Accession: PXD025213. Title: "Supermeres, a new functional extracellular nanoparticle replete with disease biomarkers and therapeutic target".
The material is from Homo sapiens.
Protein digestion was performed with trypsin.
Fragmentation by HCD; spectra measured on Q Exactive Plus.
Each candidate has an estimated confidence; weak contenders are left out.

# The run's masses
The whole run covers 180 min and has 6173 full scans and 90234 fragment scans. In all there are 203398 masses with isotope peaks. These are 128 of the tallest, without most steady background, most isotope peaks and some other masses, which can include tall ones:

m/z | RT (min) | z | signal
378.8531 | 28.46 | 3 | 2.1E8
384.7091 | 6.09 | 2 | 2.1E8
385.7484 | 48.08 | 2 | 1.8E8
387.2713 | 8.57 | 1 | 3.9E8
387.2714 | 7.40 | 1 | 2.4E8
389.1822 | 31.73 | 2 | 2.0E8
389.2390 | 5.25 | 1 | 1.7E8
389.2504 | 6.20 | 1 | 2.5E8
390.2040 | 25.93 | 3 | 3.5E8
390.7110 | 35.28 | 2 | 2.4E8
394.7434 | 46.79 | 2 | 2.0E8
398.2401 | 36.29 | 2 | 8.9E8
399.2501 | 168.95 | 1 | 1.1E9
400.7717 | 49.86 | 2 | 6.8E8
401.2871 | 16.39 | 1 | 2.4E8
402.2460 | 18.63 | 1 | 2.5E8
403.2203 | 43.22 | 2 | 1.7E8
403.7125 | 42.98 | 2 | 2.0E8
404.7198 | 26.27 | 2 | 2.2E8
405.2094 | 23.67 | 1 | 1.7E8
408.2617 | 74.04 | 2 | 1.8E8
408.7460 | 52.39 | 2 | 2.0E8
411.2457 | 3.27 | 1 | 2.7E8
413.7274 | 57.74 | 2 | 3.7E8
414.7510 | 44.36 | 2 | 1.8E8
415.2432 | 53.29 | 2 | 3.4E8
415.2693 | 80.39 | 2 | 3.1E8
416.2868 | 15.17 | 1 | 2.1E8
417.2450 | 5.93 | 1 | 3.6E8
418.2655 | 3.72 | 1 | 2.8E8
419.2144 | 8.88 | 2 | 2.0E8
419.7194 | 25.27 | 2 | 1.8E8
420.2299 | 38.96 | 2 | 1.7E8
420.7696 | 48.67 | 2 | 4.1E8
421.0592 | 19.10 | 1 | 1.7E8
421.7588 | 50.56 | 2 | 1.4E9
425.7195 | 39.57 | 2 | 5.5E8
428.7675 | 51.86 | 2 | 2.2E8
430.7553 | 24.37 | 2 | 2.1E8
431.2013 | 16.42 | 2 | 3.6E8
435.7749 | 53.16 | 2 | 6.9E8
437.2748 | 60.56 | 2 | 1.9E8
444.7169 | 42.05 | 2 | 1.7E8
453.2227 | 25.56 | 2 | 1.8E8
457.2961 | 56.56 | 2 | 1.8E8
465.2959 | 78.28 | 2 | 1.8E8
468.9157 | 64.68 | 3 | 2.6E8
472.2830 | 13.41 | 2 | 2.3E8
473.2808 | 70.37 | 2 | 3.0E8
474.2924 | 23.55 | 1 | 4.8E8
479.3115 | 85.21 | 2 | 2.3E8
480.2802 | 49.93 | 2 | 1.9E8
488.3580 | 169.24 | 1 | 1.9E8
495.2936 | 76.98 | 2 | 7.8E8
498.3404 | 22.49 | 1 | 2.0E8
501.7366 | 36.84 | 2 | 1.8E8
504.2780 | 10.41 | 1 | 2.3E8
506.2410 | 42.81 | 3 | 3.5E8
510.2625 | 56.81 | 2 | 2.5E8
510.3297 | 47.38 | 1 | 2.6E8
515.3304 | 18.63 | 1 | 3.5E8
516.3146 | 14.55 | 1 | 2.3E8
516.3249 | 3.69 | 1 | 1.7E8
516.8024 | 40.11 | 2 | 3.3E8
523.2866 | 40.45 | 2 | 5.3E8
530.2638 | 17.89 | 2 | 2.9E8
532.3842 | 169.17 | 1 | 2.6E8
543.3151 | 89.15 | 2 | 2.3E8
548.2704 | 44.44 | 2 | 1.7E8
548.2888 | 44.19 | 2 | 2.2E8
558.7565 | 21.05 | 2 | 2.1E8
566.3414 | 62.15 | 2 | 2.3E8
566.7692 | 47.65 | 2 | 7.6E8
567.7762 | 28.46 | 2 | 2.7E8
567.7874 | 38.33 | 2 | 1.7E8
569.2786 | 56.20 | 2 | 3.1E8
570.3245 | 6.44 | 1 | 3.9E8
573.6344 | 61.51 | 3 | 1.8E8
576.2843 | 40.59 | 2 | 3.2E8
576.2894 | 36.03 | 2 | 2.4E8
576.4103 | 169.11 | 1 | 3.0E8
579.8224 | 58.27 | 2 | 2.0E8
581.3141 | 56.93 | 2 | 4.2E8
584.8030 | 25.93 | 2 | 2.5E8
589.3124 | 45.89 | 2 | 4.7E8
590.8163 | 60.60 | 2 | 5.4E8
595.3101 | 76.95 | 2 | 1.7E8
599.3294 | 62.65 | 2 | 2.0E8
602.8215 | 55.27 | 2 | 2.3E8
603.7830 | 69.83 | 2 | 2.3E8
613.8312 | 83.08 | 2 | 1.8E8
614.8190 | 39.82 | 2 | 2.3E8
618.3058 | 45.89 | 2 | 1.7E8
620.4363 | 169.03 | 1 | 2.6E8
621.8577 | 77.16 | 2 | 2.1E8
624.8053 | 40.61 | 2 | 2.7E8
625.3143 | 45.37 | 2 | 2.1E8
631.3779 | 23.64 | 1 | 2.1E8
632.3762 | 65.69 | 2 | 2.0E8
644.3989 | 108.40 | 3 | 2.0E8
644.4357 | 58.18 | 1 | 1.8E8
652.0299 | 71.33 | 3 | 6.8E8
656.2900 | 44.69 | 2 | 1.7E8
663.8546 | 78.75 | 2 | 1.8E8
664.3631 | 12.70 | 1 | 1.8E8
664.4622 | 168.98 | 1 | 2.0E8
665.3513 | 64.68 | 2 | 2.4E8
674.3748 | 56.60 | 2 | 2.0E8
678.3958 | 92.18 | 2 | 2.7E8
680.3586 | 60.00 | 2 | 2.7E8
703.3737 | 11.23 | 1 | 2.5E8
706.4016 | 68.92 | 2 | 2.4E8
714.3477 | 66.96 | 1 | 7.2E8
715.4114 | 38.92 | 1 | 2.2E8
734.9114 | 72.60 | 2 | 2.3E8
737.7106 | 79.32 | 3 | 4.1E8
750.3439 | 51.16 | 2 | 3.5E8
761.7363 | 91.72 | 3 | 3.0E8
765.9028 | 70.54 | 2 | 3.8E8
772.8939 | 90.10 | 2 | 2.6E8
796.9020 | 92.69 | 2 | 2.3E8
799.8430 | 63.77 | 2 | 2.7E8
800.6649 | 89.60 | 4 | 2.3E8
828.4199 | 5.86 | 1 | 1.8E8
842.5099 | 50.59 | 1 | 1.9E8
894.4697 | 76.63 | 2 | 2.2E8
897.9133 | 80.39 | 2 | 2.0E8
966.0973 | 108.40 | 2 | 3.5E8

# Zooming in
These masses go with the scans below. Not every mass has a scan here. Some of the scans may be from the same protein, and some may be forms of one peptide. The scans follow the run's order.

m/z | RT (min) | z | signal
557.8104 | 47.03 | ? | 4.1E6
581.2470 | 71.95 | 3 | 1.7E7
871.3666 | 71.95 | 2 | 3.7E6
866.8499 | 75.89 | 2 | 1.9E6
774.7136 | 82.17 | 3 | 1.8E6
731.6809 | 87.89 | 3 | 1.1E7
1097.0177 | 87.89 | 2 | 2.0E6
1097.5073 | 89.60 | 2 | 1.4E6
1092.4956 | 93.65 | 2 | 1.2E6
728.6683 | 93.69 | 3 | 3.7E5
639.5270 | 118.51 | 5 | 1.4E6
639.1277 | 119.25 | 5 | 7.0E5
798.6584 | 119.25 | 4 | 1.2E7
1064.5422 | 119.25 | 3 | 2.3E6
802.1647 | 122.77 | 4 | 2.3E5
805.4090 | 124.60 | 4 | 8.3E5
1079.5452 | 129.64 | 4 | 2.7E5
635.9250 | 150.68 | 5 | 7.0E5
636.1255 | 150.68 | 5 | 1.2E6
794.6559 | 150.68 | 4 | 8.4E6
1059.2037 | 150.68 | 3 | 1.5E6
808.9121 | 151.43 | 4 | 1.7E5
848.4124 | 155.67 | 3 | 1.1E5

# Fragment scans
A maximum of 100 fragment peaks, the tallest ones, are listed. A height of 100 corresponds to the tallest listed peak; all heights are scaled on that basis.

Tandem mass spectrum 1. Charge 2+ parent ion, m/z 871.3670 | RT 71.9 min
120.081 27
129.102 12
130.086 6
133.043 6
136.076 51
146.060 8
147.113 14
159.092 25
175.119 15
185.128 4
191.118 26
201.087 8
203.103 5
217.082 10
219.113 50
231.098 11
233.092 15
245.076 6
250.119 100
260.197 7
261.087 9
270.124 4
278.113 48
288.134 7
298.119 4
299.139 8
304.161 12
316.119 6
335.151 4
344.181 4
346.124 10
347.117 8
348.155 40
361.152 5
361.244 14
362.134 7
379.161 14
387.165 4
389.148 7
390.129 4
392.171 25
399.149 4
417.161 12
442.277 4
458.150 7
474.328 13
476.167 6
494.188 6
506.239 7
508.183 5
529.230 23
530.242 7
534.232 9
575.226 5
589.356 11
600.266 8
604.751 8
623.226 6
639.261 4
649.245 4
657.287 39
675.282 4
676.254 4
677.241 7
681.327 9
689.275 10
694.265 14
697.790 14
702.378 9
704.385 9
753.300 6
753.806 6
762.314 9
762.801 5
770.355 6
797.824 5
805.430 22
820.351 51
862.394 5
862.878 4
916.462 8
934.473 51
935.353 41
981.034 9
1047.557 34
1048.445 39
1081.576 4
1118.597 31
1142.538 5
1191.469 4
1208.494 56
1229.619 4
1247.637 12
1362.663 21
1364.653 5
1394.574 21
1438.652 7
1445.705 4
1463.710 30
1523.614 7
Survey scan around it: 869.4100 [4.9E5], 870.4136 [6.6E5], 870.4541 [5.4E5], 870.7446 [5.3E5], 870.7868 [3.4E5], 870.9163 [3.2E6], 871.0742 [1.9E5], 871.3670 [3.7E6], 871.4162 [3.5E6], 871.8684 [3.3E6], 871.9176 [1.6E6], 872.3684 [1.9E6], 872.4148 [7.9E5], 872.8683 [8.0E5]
Rank 1: FAEWC[Carbamidomethyl]LDYGAHGC[Carbamidomethyl]R
How sure: 99%
Also possible: none found
Annotated peaks: 175.12: y1, 335.15: y2, 392.17: y3, 529.23: y4, 600.27: y5, 657.29: y6, 820.35: y7, 1208.49: y10, 604.75: y10 2+, 1394.57: y11, 697.79: y11 2+, 1523.61: y12, 762.31: y12 2+, 797.82: y13 2+, 219.11: b2, 348.16: b3, 534.23: b4, 694.27: b5, 1191.47: y10-NH3, 689.28: y11-NH3 2+, 753.30: y12-H2O 2+, 676.25: b5-H2O, 191.12: a2, 506.24: a4, 201.09: AE internal, 347.12: WC[Carbamidomethyl] internal, 387.17: AEW internal, 389.15: C[Carbamidomethyl]LD internal, 575.23: WC[Carbamidomethyl]LD internal, 120.08: F immonium, 133.04: C(cam) immonium, 136.08: Y immonium, 159.09: W immonium, 753.81: y12-H2O 2+ isotope
Another precursor seems to contribute: NYTDEAIETDDLTIK (2+, m/z 870.91): 147.11: y1, 260.20: y2, 278.11: b2, 361.24: y3, 379.16: b3, 474.33: y4, 494.19: b4, 589.36: y5, 623.23: b5, 704.39: y6, 805.43: y7, 934.47: y8, 1047.56: y9, 1118.60: y10, 1247.64: y11, 1362.66: y12, 1463.71: y13

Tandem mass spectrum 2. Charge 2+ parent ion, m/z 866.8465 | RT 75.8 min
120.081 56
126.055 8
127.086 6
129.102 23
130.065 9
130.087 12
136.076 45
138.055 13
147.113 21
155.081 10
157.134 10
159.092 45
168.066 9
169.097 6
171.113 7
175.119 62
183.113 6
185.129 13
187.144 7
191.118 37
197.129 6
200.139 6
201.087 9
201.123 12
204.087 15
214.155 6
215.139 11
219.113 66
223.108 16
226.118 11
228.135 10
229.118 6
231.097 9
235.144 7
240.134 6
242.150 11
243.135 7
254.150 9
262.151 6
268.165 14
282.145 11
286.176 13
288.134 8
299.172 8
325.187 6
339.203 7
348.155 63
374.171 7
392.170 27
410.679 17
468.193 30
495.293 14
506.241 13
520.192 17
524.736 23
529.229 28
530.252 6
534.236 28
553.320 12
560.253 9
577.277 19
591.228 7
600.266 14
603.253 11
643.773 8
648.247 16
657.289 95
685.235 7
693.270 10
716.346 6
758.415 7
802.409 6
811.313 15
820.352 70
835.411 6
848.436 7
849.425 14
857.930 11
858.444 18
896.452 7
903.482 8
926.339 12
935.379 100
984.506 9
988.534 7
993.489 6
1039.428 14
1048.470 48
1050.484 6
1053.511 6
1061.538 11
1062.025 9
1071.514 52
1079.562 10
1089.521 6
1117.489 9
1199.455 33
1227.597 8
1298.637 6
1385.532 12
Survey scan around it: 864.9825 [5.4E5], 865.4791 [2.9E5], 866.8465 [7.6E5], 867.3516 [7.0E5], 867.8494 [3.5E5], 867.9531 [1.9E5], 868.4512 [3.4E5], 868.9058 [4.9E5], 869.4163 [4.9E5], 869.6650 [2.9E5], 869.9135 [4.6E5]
Compared with scan 1, the neutral mass is about 9.04 Da lighter. The peaks in common include scan 1's b3, b4, y1, y3, y4, y5, y6 and y7. Moved by the same mass, divided by the ion's charge: scan 1's b5 to 685.24, y10 to 1199.46, y11 to 1385.53, y11 2+ to 693.27.
Rank 1: FAEWC[Trioxidation]LDYGAHGC[Carbamidomethyl]R
How sure: 90%
Also possible: none found
Annotated peaks: 175.12: y1, 392.17: y3, 529.23: y4, 600.27: y5, 657.29: y6, 820.35: y7, 410.68: y7 2+, 935.38: y8, 468.19: y8 2+, 1048.47: y9, 524.74: y9 2+, 1199.46: y10, 1385.53: y11, 693.27: y11 2+, 219.11: b2, 348.16: b3, 534.24: b4, 685.24: b5, 591.23: y10-H2O 2+, 191.12: a2, 506.24: a4, 201.09: AE internal, 201.12: LD-CO internal, 229.12: LD internal, 120.08: F immonium, 136.08: Y immonium, 159.09: W immonium

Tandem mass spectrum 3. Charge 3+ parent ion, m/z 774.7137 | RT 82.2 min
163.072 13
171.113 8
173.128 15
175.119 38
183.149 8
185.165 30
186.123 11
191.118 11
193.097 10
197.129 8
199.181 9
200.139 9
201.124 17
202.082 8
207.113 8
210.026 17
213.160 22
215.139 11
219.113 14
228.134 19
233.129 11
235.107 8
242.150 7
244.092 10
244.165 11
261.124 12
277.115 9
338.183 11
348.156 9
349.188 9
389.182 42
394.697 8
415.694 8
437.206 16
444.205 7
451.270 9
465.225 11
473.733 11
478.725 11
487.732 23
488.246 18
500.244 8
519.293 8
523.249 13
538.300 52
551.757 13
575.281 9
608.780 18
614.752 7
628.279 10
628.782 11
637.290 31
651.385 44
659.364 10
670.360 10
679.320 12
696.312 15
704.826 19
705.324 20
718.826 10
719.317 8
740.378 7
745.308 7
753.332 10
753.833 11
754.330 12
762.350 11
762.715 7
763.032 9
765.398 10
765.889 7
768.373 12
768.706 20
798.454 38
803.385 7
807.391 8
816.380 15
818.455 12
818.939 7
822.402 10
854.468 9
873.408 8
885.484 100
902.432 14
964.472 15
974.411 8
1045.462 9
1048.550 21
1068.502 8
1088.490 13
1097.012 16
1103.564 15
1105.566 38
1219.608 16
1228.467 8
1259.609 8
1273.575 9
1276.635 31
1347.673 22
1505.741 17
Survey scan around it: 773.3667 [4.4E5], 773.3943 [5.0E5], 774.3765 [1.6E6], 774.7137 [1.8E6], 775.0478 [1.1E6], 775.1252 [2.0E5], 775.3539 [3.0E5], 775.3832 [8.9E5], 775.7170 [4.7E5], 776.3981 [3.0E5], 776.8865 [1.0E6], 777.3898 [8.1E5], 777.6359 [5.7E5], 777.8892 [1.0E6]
Rank 1: KGYGIC[Carbamidomethyl]HGTAGNGYSFLSLYR picked at isotope +1
How sure: 99%
Also possible: none found
Annotated peaks: 175.12: y1, 338.18: y2, 451.27: y3, 538.30: y4, 651.39: y5, 798.45: y6, 885.48: y7, 1048.55: y8, 1105.57: y9, 1219.61: y10, 1276.64: y11, 1347.67: y12, 1505.74: y14, 1068.50: y19 2+, 1097.01: y20 2+, 186.12: b2, 349.19: b3, 519.29: b5, 679.32: b6, 816.38: b7, 873.41: b8, 437.21: b8 2+, 487.73: b9 2+, 523.25: b10 2+, 551.76: b11 2+, 608.78: b12 2+, 1273.58: b13, 637.29: b13 2+, 718.83: b14 2+, 762.35: b15 2+, 1259.61: y11-NH3, 1088.49: y20-NH3 2+, 389.18: b4-NH3, 478.73: b9-H2O 2+, 628.28: b13-H2O 2+, 628.78: b13-NH3 2+, 753.33: b15-H2O 2+, 753.83: b15-NH3 2+, 768.37: parent-H2O 3+, 768.71: parent-NH3 3+, 171.11: GI internal, 173.13: LS-CO internal, 201.12: LS internal, 207.11: SF-CO internal, 235.11: SF internal, 754.33: b15-NH3 2+ isotope

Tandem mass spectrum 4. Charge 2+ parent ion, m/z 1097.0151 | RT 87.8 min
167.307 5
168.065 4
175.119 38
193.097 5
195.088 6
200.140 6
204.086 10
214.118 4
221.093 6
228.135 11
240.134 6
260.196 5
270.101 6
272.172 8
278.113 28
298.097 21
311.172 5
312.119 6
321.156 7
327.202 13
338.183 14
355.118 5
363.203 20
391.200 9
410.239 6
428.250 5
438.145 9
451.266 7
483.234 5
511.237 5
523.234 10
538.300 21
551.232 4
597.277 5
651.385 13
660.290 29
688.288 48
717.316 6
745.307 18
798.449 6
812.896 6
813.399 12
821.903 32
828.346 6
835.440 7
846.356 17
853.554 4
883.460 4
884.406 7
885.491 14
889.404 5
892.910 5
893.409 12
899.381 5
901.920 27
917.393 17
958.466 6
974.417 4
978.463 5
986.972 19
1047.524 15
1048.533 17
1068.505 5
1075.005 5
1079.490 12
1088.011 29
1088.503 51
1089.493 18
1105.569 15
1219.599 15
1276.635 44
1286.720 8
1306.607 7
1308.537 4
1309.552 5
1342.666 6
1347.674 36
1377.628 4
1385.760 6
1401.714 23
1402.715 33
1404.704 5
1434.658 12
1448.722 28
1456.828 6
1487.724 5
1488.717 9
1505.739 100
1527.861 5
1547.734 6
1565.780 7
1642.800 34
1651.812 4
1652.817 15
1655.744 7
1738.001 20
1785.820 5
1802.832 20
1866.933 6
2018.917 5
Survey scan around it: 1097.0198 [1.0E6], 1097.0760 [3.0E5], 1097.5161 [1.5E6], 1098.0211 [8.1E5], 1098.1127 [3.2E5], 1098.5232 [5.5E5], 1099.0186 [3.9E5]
Rank 1: GYGIC[Carbamidomethyl]HGTAGNGYSFLSLYR
How sure: 99%
Also possible: none found
Annotated peaks: 175.12: y1, 338.18: y2, 451.27: y3, 538.30: y4, 651.39: y5, 798.45: y6, 885.49: y7, 1105.57: y9, 1219.60: y10, 1276.64: y11, 1347.67: y12, 1448.72: y13, 1505.74: y14, 1642.80: y15, 821.90: y15 2+, 1802.83: y16, 901.92: y16 2+, 958.47: y17 2+, 986.97: y18 2+, 1068.51: y19 2+, 221.09: b2, 278.11: b3, 391.20: b4, 551.23: b5, 688.29: b6, 745.31: b7, 846.36: b8, 917.39: b9, 974.42: b10, 1308.54: b13, 1655.74: b16, 2018.92: b19, 321.16: y2-NH3, 1487.72: y14-H2O, 1488.72: y14-NH3, 812.90: y15-H2O 2+, 813.40: y15-NH3 2+, 1785.82: y16-NH3, 892.91: y16-H2O 2+, 893.41: y16-NH3 2+, 978.46: y18-NH3 2+, 828.35: b8-H2O, 899.38: b9-H2O, 193.10: a2, 363.20: a4, 523.23: a5, 660.29: a6, 717.32: a7, 889.40: a9, 1088.01: parent-H2O 2+, 1088.50: parent-NH3 2+, 195.09: HG internal, 270.10: C[Carbamidomethyl]H-CO internal, 298.10: C[Carbamidomethyl]H internal, 355.12: C[Carbamidomethyl]HG internal

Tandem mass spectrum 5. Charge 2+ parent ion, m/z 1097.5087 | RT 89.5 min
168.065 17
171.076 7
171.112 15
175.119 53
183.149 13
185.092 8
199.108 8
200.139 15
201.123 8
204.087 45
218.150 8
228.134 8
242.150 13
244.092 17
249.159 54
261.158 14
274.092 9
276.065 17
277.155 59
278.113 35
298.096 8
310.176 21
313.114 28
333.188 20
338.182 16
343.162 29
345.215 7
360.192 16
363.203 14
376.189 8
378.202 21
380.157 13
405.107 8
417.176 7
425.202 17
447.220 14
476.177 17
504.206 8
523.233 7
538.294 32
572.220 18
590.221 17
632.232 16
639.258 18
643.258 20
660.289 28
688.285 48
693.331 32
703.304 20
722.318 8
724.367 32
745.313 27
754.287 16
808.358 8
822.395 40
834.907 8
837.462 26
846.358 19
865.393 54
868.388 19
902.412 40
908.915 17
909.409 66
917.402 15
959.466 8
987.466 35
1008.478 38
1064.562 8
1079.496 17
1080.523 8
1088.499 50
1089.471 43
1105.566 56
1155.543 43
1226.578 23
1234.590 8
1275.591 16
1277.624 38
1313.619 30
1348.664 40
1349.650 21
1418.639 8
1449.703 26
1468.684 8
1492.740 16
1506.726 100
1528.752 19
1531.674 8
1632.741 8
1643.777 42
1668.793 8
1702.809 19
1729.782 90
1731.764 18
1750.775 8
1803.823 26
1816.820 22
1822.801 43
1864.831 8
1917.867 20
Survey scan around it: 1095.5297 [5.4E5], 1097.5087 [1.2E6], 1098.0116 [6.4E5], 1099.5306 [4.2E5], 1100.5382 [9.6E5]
Against scan 4, this peptide measures about 0.99 Da heavier. Shared peaks include that scan's b6, b7, b8, b9, y1, y2, y4 and y9. Shifted by that mass: that scan's y11 to 1277.62, y12 to 1348.66, y13 to 1449.70, y14 to 1506.73, y15 to 1643.78.
Rank 1: GYGIC[Carbamidomethyl]HGTAGN[Deamidated]GYSFLSLYR
How sure: 98%
Also possible: none found
Annotated peaks: 175.12: y1, 338.18: y2, 538.29: y4, 1105.57: y9, 1277.62: y11, 1348.66: y12, 1449.70: y13, 1506.73: y14, 1643.78: y15, 822.40: y15 2+, 1803.82: y16, 902.41: y16 2+, 987.47: y18 2+, 278.11: b3, 688.29: b6, 745.31: b7, 846.36: b8, 917.40: b9, 660.29: a6, 1088.50: parent-H2O 2+, 244.09: AGN[Deamidated] internal

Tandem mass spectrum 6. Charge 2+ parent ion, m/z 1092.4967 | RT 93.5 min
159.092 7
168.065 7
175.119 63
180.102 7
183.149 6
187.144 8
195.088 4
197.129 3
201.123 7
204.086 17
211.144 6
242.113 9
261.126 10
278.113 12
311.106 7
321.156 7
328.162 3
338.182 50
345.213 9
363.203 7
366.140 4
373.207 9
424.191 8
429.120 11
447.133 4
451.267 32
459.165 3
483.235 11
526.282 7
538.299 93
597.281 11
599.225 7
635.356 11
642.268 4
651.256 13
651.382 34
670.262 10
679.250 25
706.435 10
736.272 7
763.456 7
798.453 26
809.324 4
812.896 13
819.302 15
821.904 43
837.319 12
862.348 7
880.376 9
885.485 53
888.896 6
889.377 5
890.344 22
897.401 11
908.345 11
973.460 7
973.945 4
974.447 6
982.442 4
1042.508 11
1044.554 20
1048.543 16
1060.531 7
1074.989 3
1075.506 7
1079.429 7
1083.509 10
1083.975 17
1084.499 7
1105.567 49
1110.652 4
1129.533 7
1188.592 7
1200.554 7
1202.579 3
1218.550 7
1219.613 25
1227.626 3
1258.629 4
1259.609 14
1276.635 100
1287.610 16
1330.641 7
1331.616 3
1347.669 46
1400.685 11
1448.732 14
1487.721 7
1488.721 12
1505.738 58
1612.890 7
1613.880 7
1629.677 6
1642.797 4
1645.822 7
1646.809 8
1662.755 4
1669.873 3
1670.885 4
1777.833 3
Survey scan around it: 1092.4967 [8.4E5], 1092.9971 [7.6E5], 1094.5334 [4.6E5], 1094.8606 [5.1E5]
Relative to scan 4, the neutral mass is about 9.04 Da lighter. The peaks in common include that scan's y7, y9, y10, y11, y12, y14, y15 and y15 2+. Moved by the same mass, divided by the ion's charge: that scan's b6 to 679.25, b7 to 736.27, b8 to 837.32, y16 2+ to 897.40.
Rank 1: GYGIC[Trioxidation]HGTAGNGYSFLSLYR
How sure: 90%
Also possible: none found
Annotated peaks: 175.12: y1, 338.18: y2, 451.27: y3, 538.30: y4, 651.38: y5, 798.45: y6, 885.49: y7, 1048.54: y8, 1105.57: y9, 1219.61: y10, 1276.64: y11, 1347.67: y12, 1505.74: y14, 1642.80: y15, 821.90: y15 2+, 897.40: y16 2+, 278.11: b3, 679.25: b6, 736.27: b7, 837.32: b8, 1079.43: b11, 321.16: y2-NH3, 1202.58: y10-NH3, 1258.63: y11-H2O, 1259.61: y11-NH3, 1330.64: y12-NH3, 1487.72: y14-H2O, 1488.72: y14-NH3, 812.90: y15-H2O 2+, 973.95: y18-NH3 2+, 819.30: b8-H2O, 890.34: b9-H2O, 1629.68: b16-NH3, 651.26: a6, 809.32: a8, 1083.98: parent-NH3 2+, 195.09: HG internal, 201.12: LS internal, 447.13: C[Trioxidation]HGT internal, 459.17: GIC[Trioxidation]H internal, 974.45: y18-NH3 2+ isotope

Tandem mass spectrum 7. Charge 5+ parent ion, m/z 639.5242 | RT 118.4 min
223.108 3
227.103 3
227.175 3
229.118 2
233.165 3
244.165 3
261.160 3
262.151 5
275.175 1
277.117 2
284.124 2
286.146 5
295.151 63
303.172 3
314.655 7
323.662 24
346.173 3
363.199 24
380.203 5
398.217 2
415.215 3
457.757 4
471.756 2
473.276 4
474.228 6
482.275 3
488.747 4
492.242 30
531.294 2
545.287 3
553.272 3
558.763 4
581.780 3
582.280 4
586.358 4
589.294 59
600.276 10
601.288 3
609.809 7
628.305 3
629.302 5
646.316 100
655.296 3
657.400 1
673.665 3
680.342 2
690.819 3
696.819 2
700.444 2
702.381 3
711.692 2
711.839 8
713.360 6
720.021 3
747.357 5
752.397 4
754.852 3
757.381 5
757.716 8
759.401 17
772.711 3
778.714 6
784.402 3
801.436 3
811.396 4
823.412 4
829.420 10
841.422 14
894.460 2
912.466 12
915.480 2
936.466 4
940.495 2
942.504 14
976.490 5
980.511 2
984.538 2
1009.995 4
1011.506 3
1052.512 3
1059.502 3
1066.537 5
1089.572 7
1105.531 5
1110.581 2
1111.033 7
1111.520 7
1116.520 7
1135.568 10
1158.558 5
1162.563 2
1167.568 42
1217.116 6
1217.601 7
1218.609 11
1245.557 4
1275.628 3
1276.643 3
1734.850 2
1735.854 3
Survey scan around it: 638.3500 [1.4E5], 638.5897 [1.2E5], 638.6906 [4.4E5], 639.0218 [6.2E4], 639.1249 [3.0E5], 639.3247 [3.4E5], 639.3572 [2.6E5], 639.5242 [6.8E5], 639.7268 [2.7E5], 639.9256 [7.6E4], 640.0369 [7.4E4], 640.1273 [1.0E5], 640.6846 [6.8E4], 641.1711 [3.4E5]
Rank 1: IPDRPYSLFEGM[Oxidation]AGAIHFLSDVLGPETSR picked at isotope +2
How sure: 99%
Also possible: none found
Annotated peaks: 262.15: y2, 363.20: y3, 492.24: y4, 589.29: y5, 295.15: y5 2+, 646.32: y6, 323.66: y6 2+, 759.40: y7, 380.20: y7 2+, 482.28: b4, 829.42: b7, 415.22: b7 2+, 942.50: b8, 471.76: b8 2+, 1089.57: b9, 545.29: b9 2+, 1218.61: b10, 609.81: b10 2+, 1275.63: b11, 711.84: b12 2+, 747.36: b13 2+, 811.40: b15 2+, 1734.85: b16, 936.47: b17 2+, 1010.00: b18 2+, 673.67: b18 3+, 1066.54: b19 2+, 1167.57: b21 2+, 778.71: b21 3+, 346.17: y3-NH3, 474.23: y4-H2O, 286.15: y5-H2O 2+, 628.31: y6-H2O, 314.66: y6-H2O 2+, 841.42: y16-NH3 2+, 1158.56: b21-H2O 2+, 227.10: PE internal, 233.17: LF-CO internal, 261.16: LF internal, 277.12: FE internal, 284.12: GPE internal, 398.22: IHF internal, 629.30: PDRPY internal, 1276.64: b11 isotope, 1735.85: b16 isotope

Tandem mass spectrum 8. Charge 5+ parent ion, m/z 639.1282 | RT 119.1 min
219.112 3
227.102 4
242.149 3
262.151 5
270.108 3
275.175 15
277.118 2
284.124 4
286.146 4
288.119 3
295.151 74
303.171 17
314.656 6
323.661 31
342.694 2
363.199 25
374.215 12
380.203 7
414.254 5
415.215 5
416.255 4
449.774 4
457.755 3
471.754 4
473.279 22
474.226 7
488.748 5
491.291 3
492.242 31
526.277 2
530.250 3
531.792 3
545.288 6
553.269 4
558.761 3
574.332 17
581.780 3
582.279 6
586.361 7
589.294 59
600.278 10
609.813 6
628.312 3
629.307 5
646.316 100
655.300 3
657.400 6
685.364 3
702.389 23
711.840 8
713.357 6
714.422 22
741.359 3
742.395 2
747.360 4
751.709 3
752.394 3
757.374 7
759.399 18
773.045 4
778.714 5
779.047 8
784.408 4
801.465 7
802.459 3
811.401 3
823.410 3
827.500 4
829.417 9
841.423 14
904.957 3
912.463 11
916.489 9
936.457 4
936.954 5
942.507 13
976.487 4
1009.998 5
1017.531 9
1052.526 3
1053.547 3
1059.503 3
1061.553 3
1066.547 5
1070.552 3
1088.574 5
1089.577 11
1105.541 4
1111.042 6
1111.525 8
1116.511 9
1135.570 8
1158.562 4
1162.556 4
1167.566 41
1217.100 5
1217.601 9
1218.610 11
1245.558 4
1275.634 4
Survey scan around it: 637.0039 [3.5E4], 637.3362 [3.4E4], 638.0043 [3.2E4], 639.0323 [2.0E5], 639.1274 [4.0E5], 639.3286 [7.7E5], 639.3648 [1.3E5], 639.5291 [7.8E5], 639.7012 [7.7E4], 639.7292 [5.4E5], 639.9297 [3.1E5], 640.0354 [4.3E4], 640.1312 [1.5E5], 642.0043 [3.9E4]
Rank 1: IPDRPYSLFEGM[Oxidation]AGAIHFLSDVLGPETSR
How sure: 99%
Also possible: none found
Annotated peaks: 262.15: y2, 363.20: y3, 492.24: y4, 589.29: y5, 295.15: y5 2+, 646.32: y6, 323.66: y6 2+, 759.40: y7, 380.20: y7 2+, 742.40: b6, 829.42: b7, 415.22: b7 2+, 942.51: b8, 471.75: b8 2+, 1089.58: b9, 545.29: b9 2+, 1218.61: b10, 609.81: b10 2+, 1275.63: b11, 711.84: b12 2+, 747.36: b13 2+, 936.46: b17 2+, 1010.00: b18 2+, 1066.55: b19 2+, 1167.57: b21 2+, 778.71: b21 3+, 1217.10: b22 2+, 474.23: y4-H2O, 286.15: y5-H2O 2+, 628.31: y6-H2O, 314.66: y6-H2O 2+, 841.42: y16-NH3 2+, 1158.56: b21-H2O 2+, 227.10: PE internal, 242.15: GAI internal, 277.12: FE internal, 284.12: GPE internal, 629.31: PDRPY internal, 779.05: b21 3+ isotope, 936.95: b17 2+ isotope, 1217.60: b22 2+ isotope

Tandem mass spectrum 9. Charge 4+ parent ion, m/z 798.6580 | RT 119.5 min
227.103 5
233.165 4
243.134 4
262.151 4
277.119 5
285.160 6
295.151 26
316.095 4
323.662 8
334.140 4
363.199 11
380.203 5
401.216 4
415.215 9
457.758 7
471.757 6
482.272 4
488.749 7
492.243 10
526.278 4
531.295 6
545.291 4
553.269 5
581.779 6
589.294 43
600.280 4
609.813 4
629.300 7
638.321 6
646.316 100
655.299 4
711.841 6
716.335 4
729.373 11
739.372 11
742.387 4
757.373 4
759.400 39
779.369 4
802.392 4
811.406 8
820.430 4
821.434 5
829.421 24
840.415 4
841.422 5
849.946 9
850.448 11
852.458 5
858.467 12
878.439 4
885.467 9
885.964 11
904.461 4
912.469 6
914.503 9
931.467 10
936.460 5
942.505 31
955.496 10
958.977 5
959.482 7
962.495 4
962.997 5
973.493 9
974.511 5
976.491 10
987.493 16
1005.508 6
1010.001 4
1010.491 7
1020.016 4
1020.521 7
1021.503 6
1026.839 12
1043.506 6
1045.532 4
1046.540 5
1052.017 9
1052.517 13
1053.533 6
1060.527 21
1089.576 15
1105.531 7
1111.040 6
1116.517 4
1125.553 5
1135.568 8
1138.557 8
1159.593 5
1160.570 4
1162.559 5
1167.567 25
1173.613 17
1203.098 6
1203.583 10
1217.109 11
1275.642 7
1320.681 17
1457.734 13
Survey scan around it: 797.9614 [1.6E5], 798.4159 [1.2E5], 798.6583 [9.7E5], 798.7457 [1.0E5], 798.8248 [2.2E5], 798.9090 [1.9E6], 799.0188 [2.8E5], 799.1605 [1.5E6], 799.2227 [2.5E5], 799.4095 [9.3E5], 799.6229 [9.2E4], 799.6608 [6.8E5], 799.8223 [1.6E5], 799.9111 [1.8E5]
The same neutral mass as scan 8, at another charge and at about the same time. The peaks in common include that scan's y3, y4, y5, y5 2+, y6, y6 2+, y7 and y7 2+.
Rank 1: IPDRPYSLFEGM[Oxidation]AGAIHFLSDVLGPETSR
How sure: 99%
Also possible: none found
Annotated peaks: 262.15: y2, 363.20: y3, 492.24: y4, 589.29: y5, 295.15: y5 2+, 646.32: y6, 323.66: y6 2+, 759.40: y7, 380.20: y7 2+, 858.47: y8, 973.49: y9, 1060.53: y10, 1173.61: y11, 1320.68: y12, 1457.73: y13, 729.37: y13 2+, 821.43: y15 2+, 849.95: y16 2+, 885.47: y17 2+, 958.98: y18 2+, 987.49: y19 2+, 1052.02: y20 2+, 1125.55: y21 2+, 1026.84: y28 3+, 482.27: b4, 742.39: b6, 829.42: b7, 415.22: b7 2+, 942.51: b8, 471.76: b8 2+, 1089.58: b9, 545.29: b9 2+, 609.81: b10 2+, 1275.64: b11, 638.32: b11 2+, 711.84: b12 2+, 936.46: b17 2+, 1010.00: b18 2+, 1167.57: b21 2+, 1217.11: b22 2+, 1043.51: y10-NH3, 955.50: y19-CH4SO 2+, 1020.02: y20-CH4SO 2+, 811.41: b7-H2O, 227.10: PE internal, 277.12: FE internal, 334.14: FEG internal, 629.30: PDRPY internal, 716.34: PDRPYS internal, 850.45: y16 2+ isotope, 885.96: y17 2+ isotope, 959.48: y18 2+ isotope, 1020.52: y20-CH4SO 2+ isotope, 1052.52: y20 2+ isotope

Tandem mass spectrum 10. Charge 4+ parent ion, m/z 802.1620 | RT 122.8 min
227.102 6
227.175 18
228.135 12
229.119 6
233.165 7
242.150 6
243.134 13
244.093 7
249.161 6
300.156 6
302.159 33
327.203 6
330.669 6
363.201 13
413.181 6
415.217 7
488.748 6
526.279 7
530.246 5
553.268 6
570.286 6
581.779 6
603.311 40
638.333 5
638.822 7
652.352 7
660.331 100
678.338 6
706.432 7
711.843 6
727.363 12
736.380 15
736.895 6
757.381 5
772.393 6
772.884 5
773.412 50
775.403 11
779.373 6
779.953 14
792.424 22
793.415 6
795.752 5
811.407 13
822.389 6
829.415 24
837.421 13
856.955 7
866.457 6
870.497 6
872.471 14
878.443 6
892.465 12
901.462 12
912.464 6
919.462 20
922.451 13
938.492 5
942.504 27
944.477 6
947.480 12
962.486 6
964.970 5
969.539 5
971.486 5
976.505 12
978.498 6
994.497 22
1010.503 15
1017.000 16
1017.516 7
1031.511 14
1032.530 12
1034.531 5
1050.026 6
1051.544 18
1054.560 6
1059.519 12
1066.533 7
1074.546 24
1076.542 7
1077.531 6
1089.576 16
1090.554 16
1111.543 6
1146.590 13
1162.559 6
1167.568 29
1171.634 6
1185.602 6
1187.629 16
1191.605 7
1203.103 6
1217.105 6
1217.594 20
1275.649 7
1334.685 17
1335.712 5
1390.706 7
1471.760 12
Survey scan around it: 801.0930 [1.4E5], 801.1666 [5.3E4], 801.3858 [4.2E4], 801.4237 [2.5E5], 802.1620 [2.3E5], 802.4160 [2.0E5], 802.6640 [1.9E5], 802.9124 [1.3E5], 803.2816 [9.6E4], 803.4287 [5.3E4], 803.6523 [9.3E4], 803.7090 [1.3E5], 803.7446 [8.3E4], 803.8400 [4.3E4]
Against scan 8, this peptide measures about 14.01 Da heavier. Shared peaks include scan 8's b8, b9, b11, b12 2+, b19 2+, b21 2+, b22 2+ and y3. Moved by the same mass, divided by the ion's charge: scan 8's y5 to 603.31, y5 2+ to 302.16, y6 to 660.33, y6 2+ to 330.67, y7 to 773.41.
Rank 1: IPDRPYSLFEGM[Oxidation]AGAIHFLSDVLGPE[Methyl]TSR
How sure: 85%
Also possible: anything else (15%)
Annotated peaks: 363.20: y3, 603.31: y5, 302.16: y5 2+, 660.33: y6, 330.67: y6 2+, 773.41: y7, 872.47: y8, 1074.55: y10, 1187.63: y11, 1334.69: y12, 1471.76: y13, 736.38: y13 2+, 856.96: y16 2+, 892.47: y17 2+, 994.50: y19 2+, 1031.51: y28 3+, 829.42: b7, 415.22: b7 2+, 942.50: b8, 1089.58: b9, 1275.65: b11, 638.33: b11 2+, 711.84: b12 2+, 1066.53: b19 2+, 1167.57: b21 2+, 1217.11: b22 2+, 727.36: y13-H2O 2+, 1050.03: y20-H2O 2+, 811.41: b7-H2O, 242.15: GAI internal

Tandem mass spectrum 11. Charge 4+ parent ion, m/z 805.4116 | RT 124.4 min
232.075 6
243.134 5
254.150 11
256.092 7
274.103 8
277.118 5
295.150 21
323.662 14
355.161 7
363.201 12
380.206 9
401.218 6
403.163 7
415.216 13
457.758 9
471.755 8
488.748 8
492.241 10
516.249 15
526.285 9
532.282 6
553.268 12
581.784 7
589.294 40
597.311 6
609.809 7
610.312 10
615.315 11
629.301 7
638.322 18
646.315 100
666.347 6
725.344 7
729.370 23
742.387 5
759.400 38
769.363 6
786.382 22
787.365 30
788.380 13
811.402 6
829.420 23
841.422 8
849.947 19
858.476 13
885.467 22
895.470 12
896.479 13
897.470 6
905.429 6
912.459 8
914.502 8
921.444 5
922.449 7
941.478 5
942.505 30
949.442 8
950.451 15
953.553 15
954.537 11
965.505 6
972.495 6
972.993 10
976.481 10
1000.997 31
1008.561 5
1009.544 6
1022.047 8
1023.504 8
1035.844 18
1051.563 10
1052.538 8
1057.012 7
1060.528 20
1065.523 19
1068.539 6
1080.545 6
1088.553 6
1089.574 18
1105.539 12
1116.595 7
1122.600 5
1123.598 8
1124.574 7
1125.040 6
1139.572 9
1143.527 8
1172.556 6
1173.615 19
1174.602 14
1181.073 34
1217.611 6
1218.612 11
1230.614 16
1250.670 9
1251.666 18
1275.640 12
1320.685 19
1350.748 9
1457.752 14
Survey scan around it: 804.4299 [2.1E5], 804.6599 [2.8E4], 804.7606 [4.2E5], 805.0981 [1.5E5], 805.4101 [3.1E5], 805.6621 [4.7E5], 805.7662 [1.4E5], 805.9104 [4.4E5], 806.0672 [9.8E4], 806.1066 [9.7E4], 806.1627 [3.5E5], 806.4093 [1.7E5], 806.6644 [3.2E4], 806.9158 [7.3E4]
Rank 1: unidentified

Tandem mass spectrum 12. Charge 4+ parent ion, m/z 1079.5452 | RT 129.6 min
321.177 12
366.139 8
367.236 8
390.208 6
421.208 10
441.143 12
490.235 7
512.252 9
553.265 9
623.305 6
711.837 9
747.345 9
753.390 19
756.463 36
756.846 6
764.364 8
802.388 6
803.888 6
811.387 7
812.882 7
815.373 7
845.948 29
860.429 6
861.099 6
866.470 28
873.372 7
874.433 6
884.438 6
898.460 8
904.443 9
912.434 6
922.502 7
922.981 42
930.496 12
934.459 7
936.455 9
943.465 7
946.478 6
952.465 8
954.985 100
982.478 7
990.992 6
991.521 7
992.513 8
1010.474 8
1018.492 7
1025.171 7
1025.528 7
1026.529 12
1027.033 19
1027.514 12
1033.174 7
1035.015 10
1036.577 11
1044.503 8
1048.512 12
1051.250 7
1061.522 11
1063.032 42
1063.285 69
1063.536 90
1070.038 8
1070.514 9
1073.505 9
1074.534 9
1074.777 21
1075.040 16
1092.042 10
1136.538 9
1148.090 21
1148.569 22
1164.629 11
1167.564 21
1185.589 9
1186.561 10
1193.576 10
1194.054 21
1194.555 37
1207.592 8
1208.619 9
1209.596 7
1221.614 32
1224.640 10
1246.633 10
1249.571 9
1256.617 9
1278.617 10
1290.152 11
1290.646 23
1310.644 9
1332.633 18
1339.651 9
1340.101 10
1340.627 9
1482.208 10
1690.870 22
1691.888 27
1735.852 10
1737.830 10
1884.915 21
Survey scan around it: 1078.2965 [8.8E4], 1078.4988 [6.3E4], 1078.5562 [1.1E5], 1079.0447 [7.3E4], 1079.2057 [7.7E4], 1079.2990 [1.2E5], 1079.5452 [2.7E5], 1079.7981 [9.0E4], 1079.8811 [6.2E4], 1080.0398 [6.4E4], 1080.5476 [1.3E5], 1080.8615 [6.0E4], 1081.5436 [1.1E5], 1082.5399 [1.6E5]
Rank 1: IPDRPYSLFEGM[Oxidation]AGAIHFLSDVLGPETSRFPAFELDSSK picked at isotope +2
How sure: 60%
Also possible: anything else (40%)
Annotated peaks: 321.18: y3, 884.44: y16 2+, 1148.09: y21 2+, 1221.61: y22 2+, 1290.15: y23 2+, 860.43: y23 3+, 711.84: b12 2+, 747.35: b13 2+, 811.39: b15 2+, 936.46: b17 2+, 1167.56: b21 2+, 802.39: b15-H2O 2+, 1735.85: b32-H2O 2+, 1063.03: parent-CH4SO 4+, 1074.53: parent-H2O 4+, 1074.78: parent-NH3 4+, 1063.29: parent-CH4SO 4+ isotope, 1063.54: parent-CH4SO 4+ 2nd isotope, 1290.65: y23 2+ isotope

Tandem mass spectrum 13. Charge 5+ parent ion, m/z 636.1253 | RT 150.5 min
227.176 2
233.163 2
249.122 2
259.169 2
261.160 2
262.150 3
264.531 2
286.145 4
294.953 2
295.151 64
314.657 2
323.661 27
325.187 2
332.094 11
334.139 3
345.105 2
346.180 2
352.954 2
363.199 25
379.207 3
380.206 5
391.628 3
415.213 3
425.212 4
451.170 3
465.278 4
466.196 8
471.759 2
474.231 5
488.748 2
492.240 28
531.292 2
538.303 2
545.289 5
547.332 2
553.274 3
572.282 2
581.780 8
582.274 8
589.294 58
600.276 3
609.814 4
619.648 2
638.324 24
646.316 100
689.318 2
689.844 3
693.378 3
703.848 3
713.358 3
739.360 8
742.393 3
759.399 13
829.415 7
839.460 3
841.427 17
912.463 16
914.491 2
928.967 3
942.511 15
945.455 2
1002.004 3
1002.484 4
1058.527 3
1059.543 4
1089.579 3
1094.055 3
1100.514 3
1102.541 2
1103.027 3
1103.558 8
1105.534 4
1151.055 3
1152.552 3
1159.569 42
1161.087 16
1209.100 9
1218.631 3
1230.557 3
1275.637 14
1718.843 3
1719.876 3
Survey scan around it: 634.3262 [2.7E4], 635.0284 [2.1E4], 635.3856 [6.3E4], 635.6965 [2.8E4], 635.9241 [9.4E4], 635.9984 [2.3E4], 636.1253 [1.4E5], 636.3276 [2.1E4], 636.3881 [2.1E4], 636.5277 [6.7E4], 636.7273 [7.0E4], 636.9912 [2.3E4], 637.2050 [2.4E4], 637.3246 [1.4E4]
Rank 1: IPDRPYSLFEGMAGAIHFLSDVLGPETSR picked at isotope +1
How sure: 99%
Also possible: none found
Annotated peaks: 262.15: y2, 363.20: y3, 492.24: y4, 589.29: y5, 295.15: y5 2+, 646.32: y6, 323.66: y6 2+, 759.40: y7, 380.21: y7 2+, 742.39: b6, 829.42: b7, 415.21: b7 2+, 942.51: b8, 471.76: b8 2+, 1089.58: b9, 545.29: b9 2+, 1218.63: b10, 609.81: b10 2+, 1275.64: b11, 638.32: b11 2+, 703.85: b12 2+, 739.36: b13 2+, 1718.84: b16, 1002.00: b18 2+, 1058.53: b19 2+, 1159.57: b21 2+, 1209.10: b22 2+, 474.23: y4-H2O, 286.15: y5-H2O 2+, 314.66: y6-H2O 2+, 1151.06: b21-NH3 2+, 233.16: LF-CO internal, 261.16: LF internal, 334.14: FEG internal, 379.21: GAIH internal

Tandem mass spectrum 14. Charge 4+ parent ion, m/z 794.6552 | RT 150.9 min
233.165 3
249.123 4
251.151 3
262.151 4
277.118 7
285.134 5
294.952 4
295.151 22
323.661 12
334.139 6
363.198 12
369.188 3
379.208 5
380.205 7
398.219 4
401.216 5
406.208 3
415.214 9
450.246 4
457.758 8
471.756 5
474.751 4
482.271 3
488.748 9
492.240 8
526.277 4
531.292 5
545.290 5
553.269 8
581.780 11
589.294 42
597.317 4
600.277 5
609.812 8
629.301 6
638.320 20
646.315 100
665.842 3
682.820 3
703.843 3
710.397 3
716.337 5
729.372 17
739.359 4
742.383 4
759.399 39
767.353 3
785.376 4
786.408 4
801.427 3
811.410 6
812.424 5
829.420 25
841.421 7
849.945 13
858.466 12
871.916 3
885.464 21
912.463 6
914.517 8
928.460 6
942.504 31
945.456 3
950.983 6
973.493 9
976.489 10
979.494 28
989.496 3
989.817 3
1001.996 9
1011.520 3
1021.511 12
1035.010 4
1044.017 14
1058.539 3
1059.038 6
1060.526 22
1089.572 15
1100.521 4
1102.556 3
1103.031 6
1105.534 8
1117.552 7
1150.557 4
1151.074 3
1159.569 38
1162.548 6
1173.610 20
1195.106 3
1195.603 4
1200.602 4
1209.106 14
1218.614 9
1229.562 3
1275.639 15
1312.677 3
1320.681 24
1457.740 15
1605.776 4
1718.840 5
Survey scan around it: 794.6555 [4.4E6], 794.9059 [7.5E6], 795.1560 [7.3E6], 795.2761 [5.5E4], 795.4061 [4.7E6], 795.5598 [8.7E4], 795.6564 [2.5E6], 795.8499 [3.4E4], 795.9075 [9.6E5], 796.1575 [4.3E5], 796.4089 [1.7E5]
Against scan 9, the neutral mass is about 16.01 Da lighter. Recurring here: scan 9's y9, y10, y11, y12, y13, y13 2+, y16 2+ and y17 2+. Shifted by that mass, divided by the ion's charge: scan 9's b12 2+ to 703.84, b17 2+ to 928.46, b18 2+ to 1002.00, b21 2+ to 1159.57, b22 2+ to 1209.11.
Rank 1: IPDRPYSLFEGMAGAIHFLSDVLGPETSR
How sure: 99%
Also possible: none found
Annotated peaks: 262.15: y2, 363.20: y3, 492.24: y4, 589.29: y5, 295.15: y5 2+, 646.32: y6, 323.66: y6 2+, 759.40: y7, 380.21: y7 2+, 858.47: y8, 973.49: y9, 1060.53: y10, 1173.61: y11, 1320.68: y12, 1457.74: y13, 729.37: y13 2+, 849.95: y16 2+, 885.46: y17 2+, 950.98: y18 2+, 979.49: y19 2+, 1044.02: y20 2+, 1117.55: y21 2+, 1021.51: y28 3+, 482.27: b4, 742.38: b6, 829.42: b7, 415.21: b7 2+, 942.50: b8, 471.76: b8 2+, 1089.57: b9, 545.29: b9 2+, 1218.61: b10, 609.81: b10 2+, 1275.64: b11, 638.32: b11 2+, 703.84: b12 2+, 739.36: b13 2+, 1605.78: b15, 928.46: b17 2+, 1002.00: b18 2+, 1058.54: b19 2+, 1159.57: b21 2+, 1209.11: b22 2+, 812.42: y15-H2O 2+, 1035.01: y20-H2O 2+, 811.41: b7-H2O, 406.21: b7-H2O 2+, 1200.60: b10-H2O, 1150.56: b21-H2O 2+, 801.43: a7, 249.12: FE-CO internal, 251.15: IH internal, 277.12: FE internal, 285.13: HF internal, 334.14: FEG internal, 369.19: PDR internal, 379.21: GAIH internal, 398.22: IHF internal, 629.30: PDRPY internal, 716.34: PDRPYS internal, 1059.04: b19 2+ isotope

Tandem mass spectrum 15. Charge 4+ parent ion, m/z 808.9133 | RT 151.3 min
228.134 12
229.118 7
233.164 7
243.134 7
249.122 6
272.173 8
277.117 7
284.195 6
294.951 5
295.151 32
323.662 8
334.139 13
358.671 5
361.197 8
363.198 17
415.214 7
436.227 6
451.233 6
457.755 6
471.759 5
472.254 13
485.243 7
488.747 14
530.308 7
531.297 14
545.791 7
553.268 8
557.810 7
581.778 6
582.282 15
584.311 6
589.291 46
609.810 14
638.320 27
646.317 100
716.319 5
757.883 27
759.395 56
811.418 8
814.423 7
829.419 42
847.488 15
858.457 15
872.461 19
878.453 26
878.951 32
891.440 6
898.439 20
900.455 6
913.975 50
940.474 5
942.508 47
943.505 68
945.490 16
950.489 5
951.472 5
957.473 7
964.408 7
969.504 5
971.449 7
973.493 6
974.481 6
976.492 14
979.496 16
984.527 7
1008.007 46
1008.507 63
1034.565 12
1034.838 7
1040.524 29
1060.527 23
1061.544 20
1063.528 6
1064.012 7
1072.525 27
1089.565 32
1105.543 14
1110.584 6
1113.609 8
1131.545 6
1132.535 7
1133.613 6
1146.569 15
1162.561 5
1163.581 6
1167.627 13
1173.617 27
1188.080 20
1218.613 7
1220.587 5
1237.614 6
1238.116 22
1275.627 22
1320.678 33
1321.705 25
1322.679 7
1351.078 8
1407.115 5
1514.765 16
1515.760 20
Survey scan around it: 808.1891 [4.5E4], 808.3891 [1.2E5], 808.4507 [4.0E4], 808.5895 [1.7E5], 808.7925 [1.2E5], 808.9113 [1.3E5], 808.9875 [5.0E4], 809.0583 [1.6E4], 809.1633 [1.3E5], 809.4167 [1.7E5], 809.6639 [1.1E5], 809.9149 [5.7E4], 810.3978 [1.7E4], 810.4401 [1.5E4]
Compared with scan 14, this peptide measures about 57.03 Da heavier. The peaks in common include scan 14's y6, y6 2+, y7, y8, y9, y10, y11 and y12. Shifted by that mass, divided by the ion's charge: that scan's b21 2+ to 1188.08, b22 2+ to 1237.61, y13 to 1514.77, y13 2+ to 757.88, y16 2+ to 878.45.
Rank 1: IPDRPYSLFEGMAGAIH[Carbamidomethyl]FLSDVLGPETSR
How sure: 90%
Also possible: none found
Annotated peaks: 363.20: y3, 589.29: y5, 295.15: y5 2+, 646.32: y6, 323.66: y6 2+, 759.40: y7, 858.46: y8, 973.49: y9, 1060.53: y10, 1173.62: y11, 1320.68: y12, 1514.77: y13, 757.88: y13 2+, 814.42: y14 2+, 878.45: y16 2+, 913.98: y17 2+, 979.50: y18 2+, 1008.01: y19 2+, 1072.53: y20 2+, 1040.52: y28 3+, 829.42: b7, 415.21: b7 2+, 942.51: b8, 471.76: b8 2+, 1089.57: b9, 1218.61: b10, 609.81: b10 2+, 1275.63: b11, 638.32: b11 2+, 1188.08: b21 2+, 1237.61: b22 2+, 1322.68: b24 2+, 957.47: b26 3+, 1063.53: y20-H2O 2+, 1064.01: y20-NH3 2+, 811.42: b7-H2O, 249.12: FE-CO internal, 277.12: FE internal, 334.14: FEG internal, 436.23: GAIH[Carbamidomethyl] internal, 878.95: y16 2+ isotope, 1008.51: y19 2+ isotope, 1515.76: y13 isotope

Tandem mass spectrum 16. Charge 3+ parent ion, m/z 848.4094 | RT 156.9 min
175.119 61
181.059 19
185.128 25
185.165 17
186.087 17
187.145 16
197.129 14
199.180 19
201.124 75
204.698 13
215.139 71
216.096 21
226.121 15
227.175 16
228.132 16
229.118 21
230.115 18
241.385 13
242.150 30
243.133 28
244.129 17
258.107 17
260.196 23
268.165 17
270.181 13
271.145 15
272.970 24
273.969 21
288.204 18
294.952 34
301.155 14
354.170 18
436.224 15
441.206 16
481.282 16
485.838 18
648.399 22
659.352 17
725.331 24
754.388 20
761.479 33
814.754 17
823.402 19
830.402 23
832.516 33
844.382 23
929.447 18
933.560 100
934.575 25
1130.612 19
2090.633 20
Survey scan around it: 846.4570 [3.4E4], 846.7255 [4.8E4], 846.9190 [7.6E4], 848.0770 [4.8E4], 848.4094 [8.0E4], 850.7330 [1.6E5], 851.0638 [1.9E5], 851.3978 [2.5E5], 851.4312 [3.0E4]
Rank 1: unknown

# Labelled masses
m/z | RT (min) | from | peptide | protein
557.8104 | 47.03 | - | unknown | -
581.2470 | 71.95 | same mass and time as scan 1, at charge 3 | FAEWC[Carbamidomethyl]LDYGAHGC[Carbamidomethyl]R | LANCL2
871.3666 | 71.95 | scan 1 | FAEWC[Carbamidomethyl]LDYGAHGC[Carbamidomethyl]R | LANCL2
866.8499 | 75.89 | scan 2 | FAEWC[Trioxidation]LDYGAHGC[Carbamidomethyl]R | LANCL2
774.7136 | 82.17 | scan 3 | KGYGIC[Carbamidomethyl]HGTAGNGYSFLSLYR picked at isotope +1 | LANCL2
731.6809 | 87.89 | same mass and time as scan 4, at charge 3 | GYGIC[Carbamidomethyl]HGTAGNGYSFLSLYR | LANCL2
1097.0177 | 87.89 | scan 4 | GYGIC[Carbamidomethyl]HGTAGNGYSFLSLYR | LANCL2
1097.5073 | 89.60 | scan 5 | GYGIC[Carbamidomethyl]HGTAGN[Deamidated]GYSFLSLYR | LANCL2
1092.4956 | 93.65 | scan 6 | GYGIC[Trioxidation]HGTAGNGYSFLSLYR | LANCL2
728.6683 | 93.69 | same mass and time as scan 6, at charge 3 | GYGIC[Trioxidation]HGTAGNGYSFLSLYR | LANCL2
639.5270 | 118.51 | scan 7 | IPDRPYSLFEGM[Oxidation]AGAIHFLSDVLGPETSR picked at isotope +2 | LANCL2
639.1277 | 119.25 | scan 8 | IPDRPYSLFEGM[Oxidation]AGAIHFLSDVLGPETSR | LANCL2
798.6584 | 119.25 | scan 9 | IPDRPYSLFEGM[Oxidation]AGAIHFLSDVLGPETSR | LANCL2
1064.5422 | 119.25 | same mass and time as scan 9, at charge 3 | IPDRPYSLFEGM[Oxidation]AGAIHFLSDVLGPETSR | LANCL2
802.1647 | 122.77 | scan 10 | IPDRPYSLFEGM[Oxidation]AGAIHFLSDVLGPE[Methyl]TSR | LANCL2
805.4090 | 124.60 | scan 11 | unknown | -
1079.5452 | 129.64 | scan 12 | IPDRPYSLFEGM[Oxidation]AGAIHFLSDVLGPETSRFPAFELDSSK picked at isotope +2 (uncertain) | LANCL2, if the peptide is right
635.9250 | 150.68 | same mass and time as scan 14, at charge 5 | IPDRPYSLFEGMAGAIHFLSDVLGPETSR | LANCL2
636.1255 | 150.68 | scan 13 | IPDRPYSLFEGMAGAIHFLSDVLGPETSR picked at isotope +1 | LANCL2
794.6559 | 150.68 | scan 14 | IPDRPYSLFEGMAGAIHFLSDVLGPETSR | LANCL2
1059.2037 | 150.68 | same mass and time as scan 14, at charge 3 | IPDRPYSLFEGMAGAIHFLSDVLGPETSR | LANCL2
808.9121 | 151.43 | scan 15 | IPDRPYSLFEGMAGAIH[Carbamidomethyl]FLSDVLGPETSR | LANCL2
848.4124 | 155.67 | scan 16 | unknown | -

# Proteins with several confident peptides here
- Scans 1, 2, 3, 4, 5, 6, 7, 8, 9, 10, 13, 14 and 15: 4 peptides of LanC-like protein 2 (LANCL2, Q9NS86). These scans cover residues 362-382 and 396-438 of its 450 residues. Scan 12 may belong here too.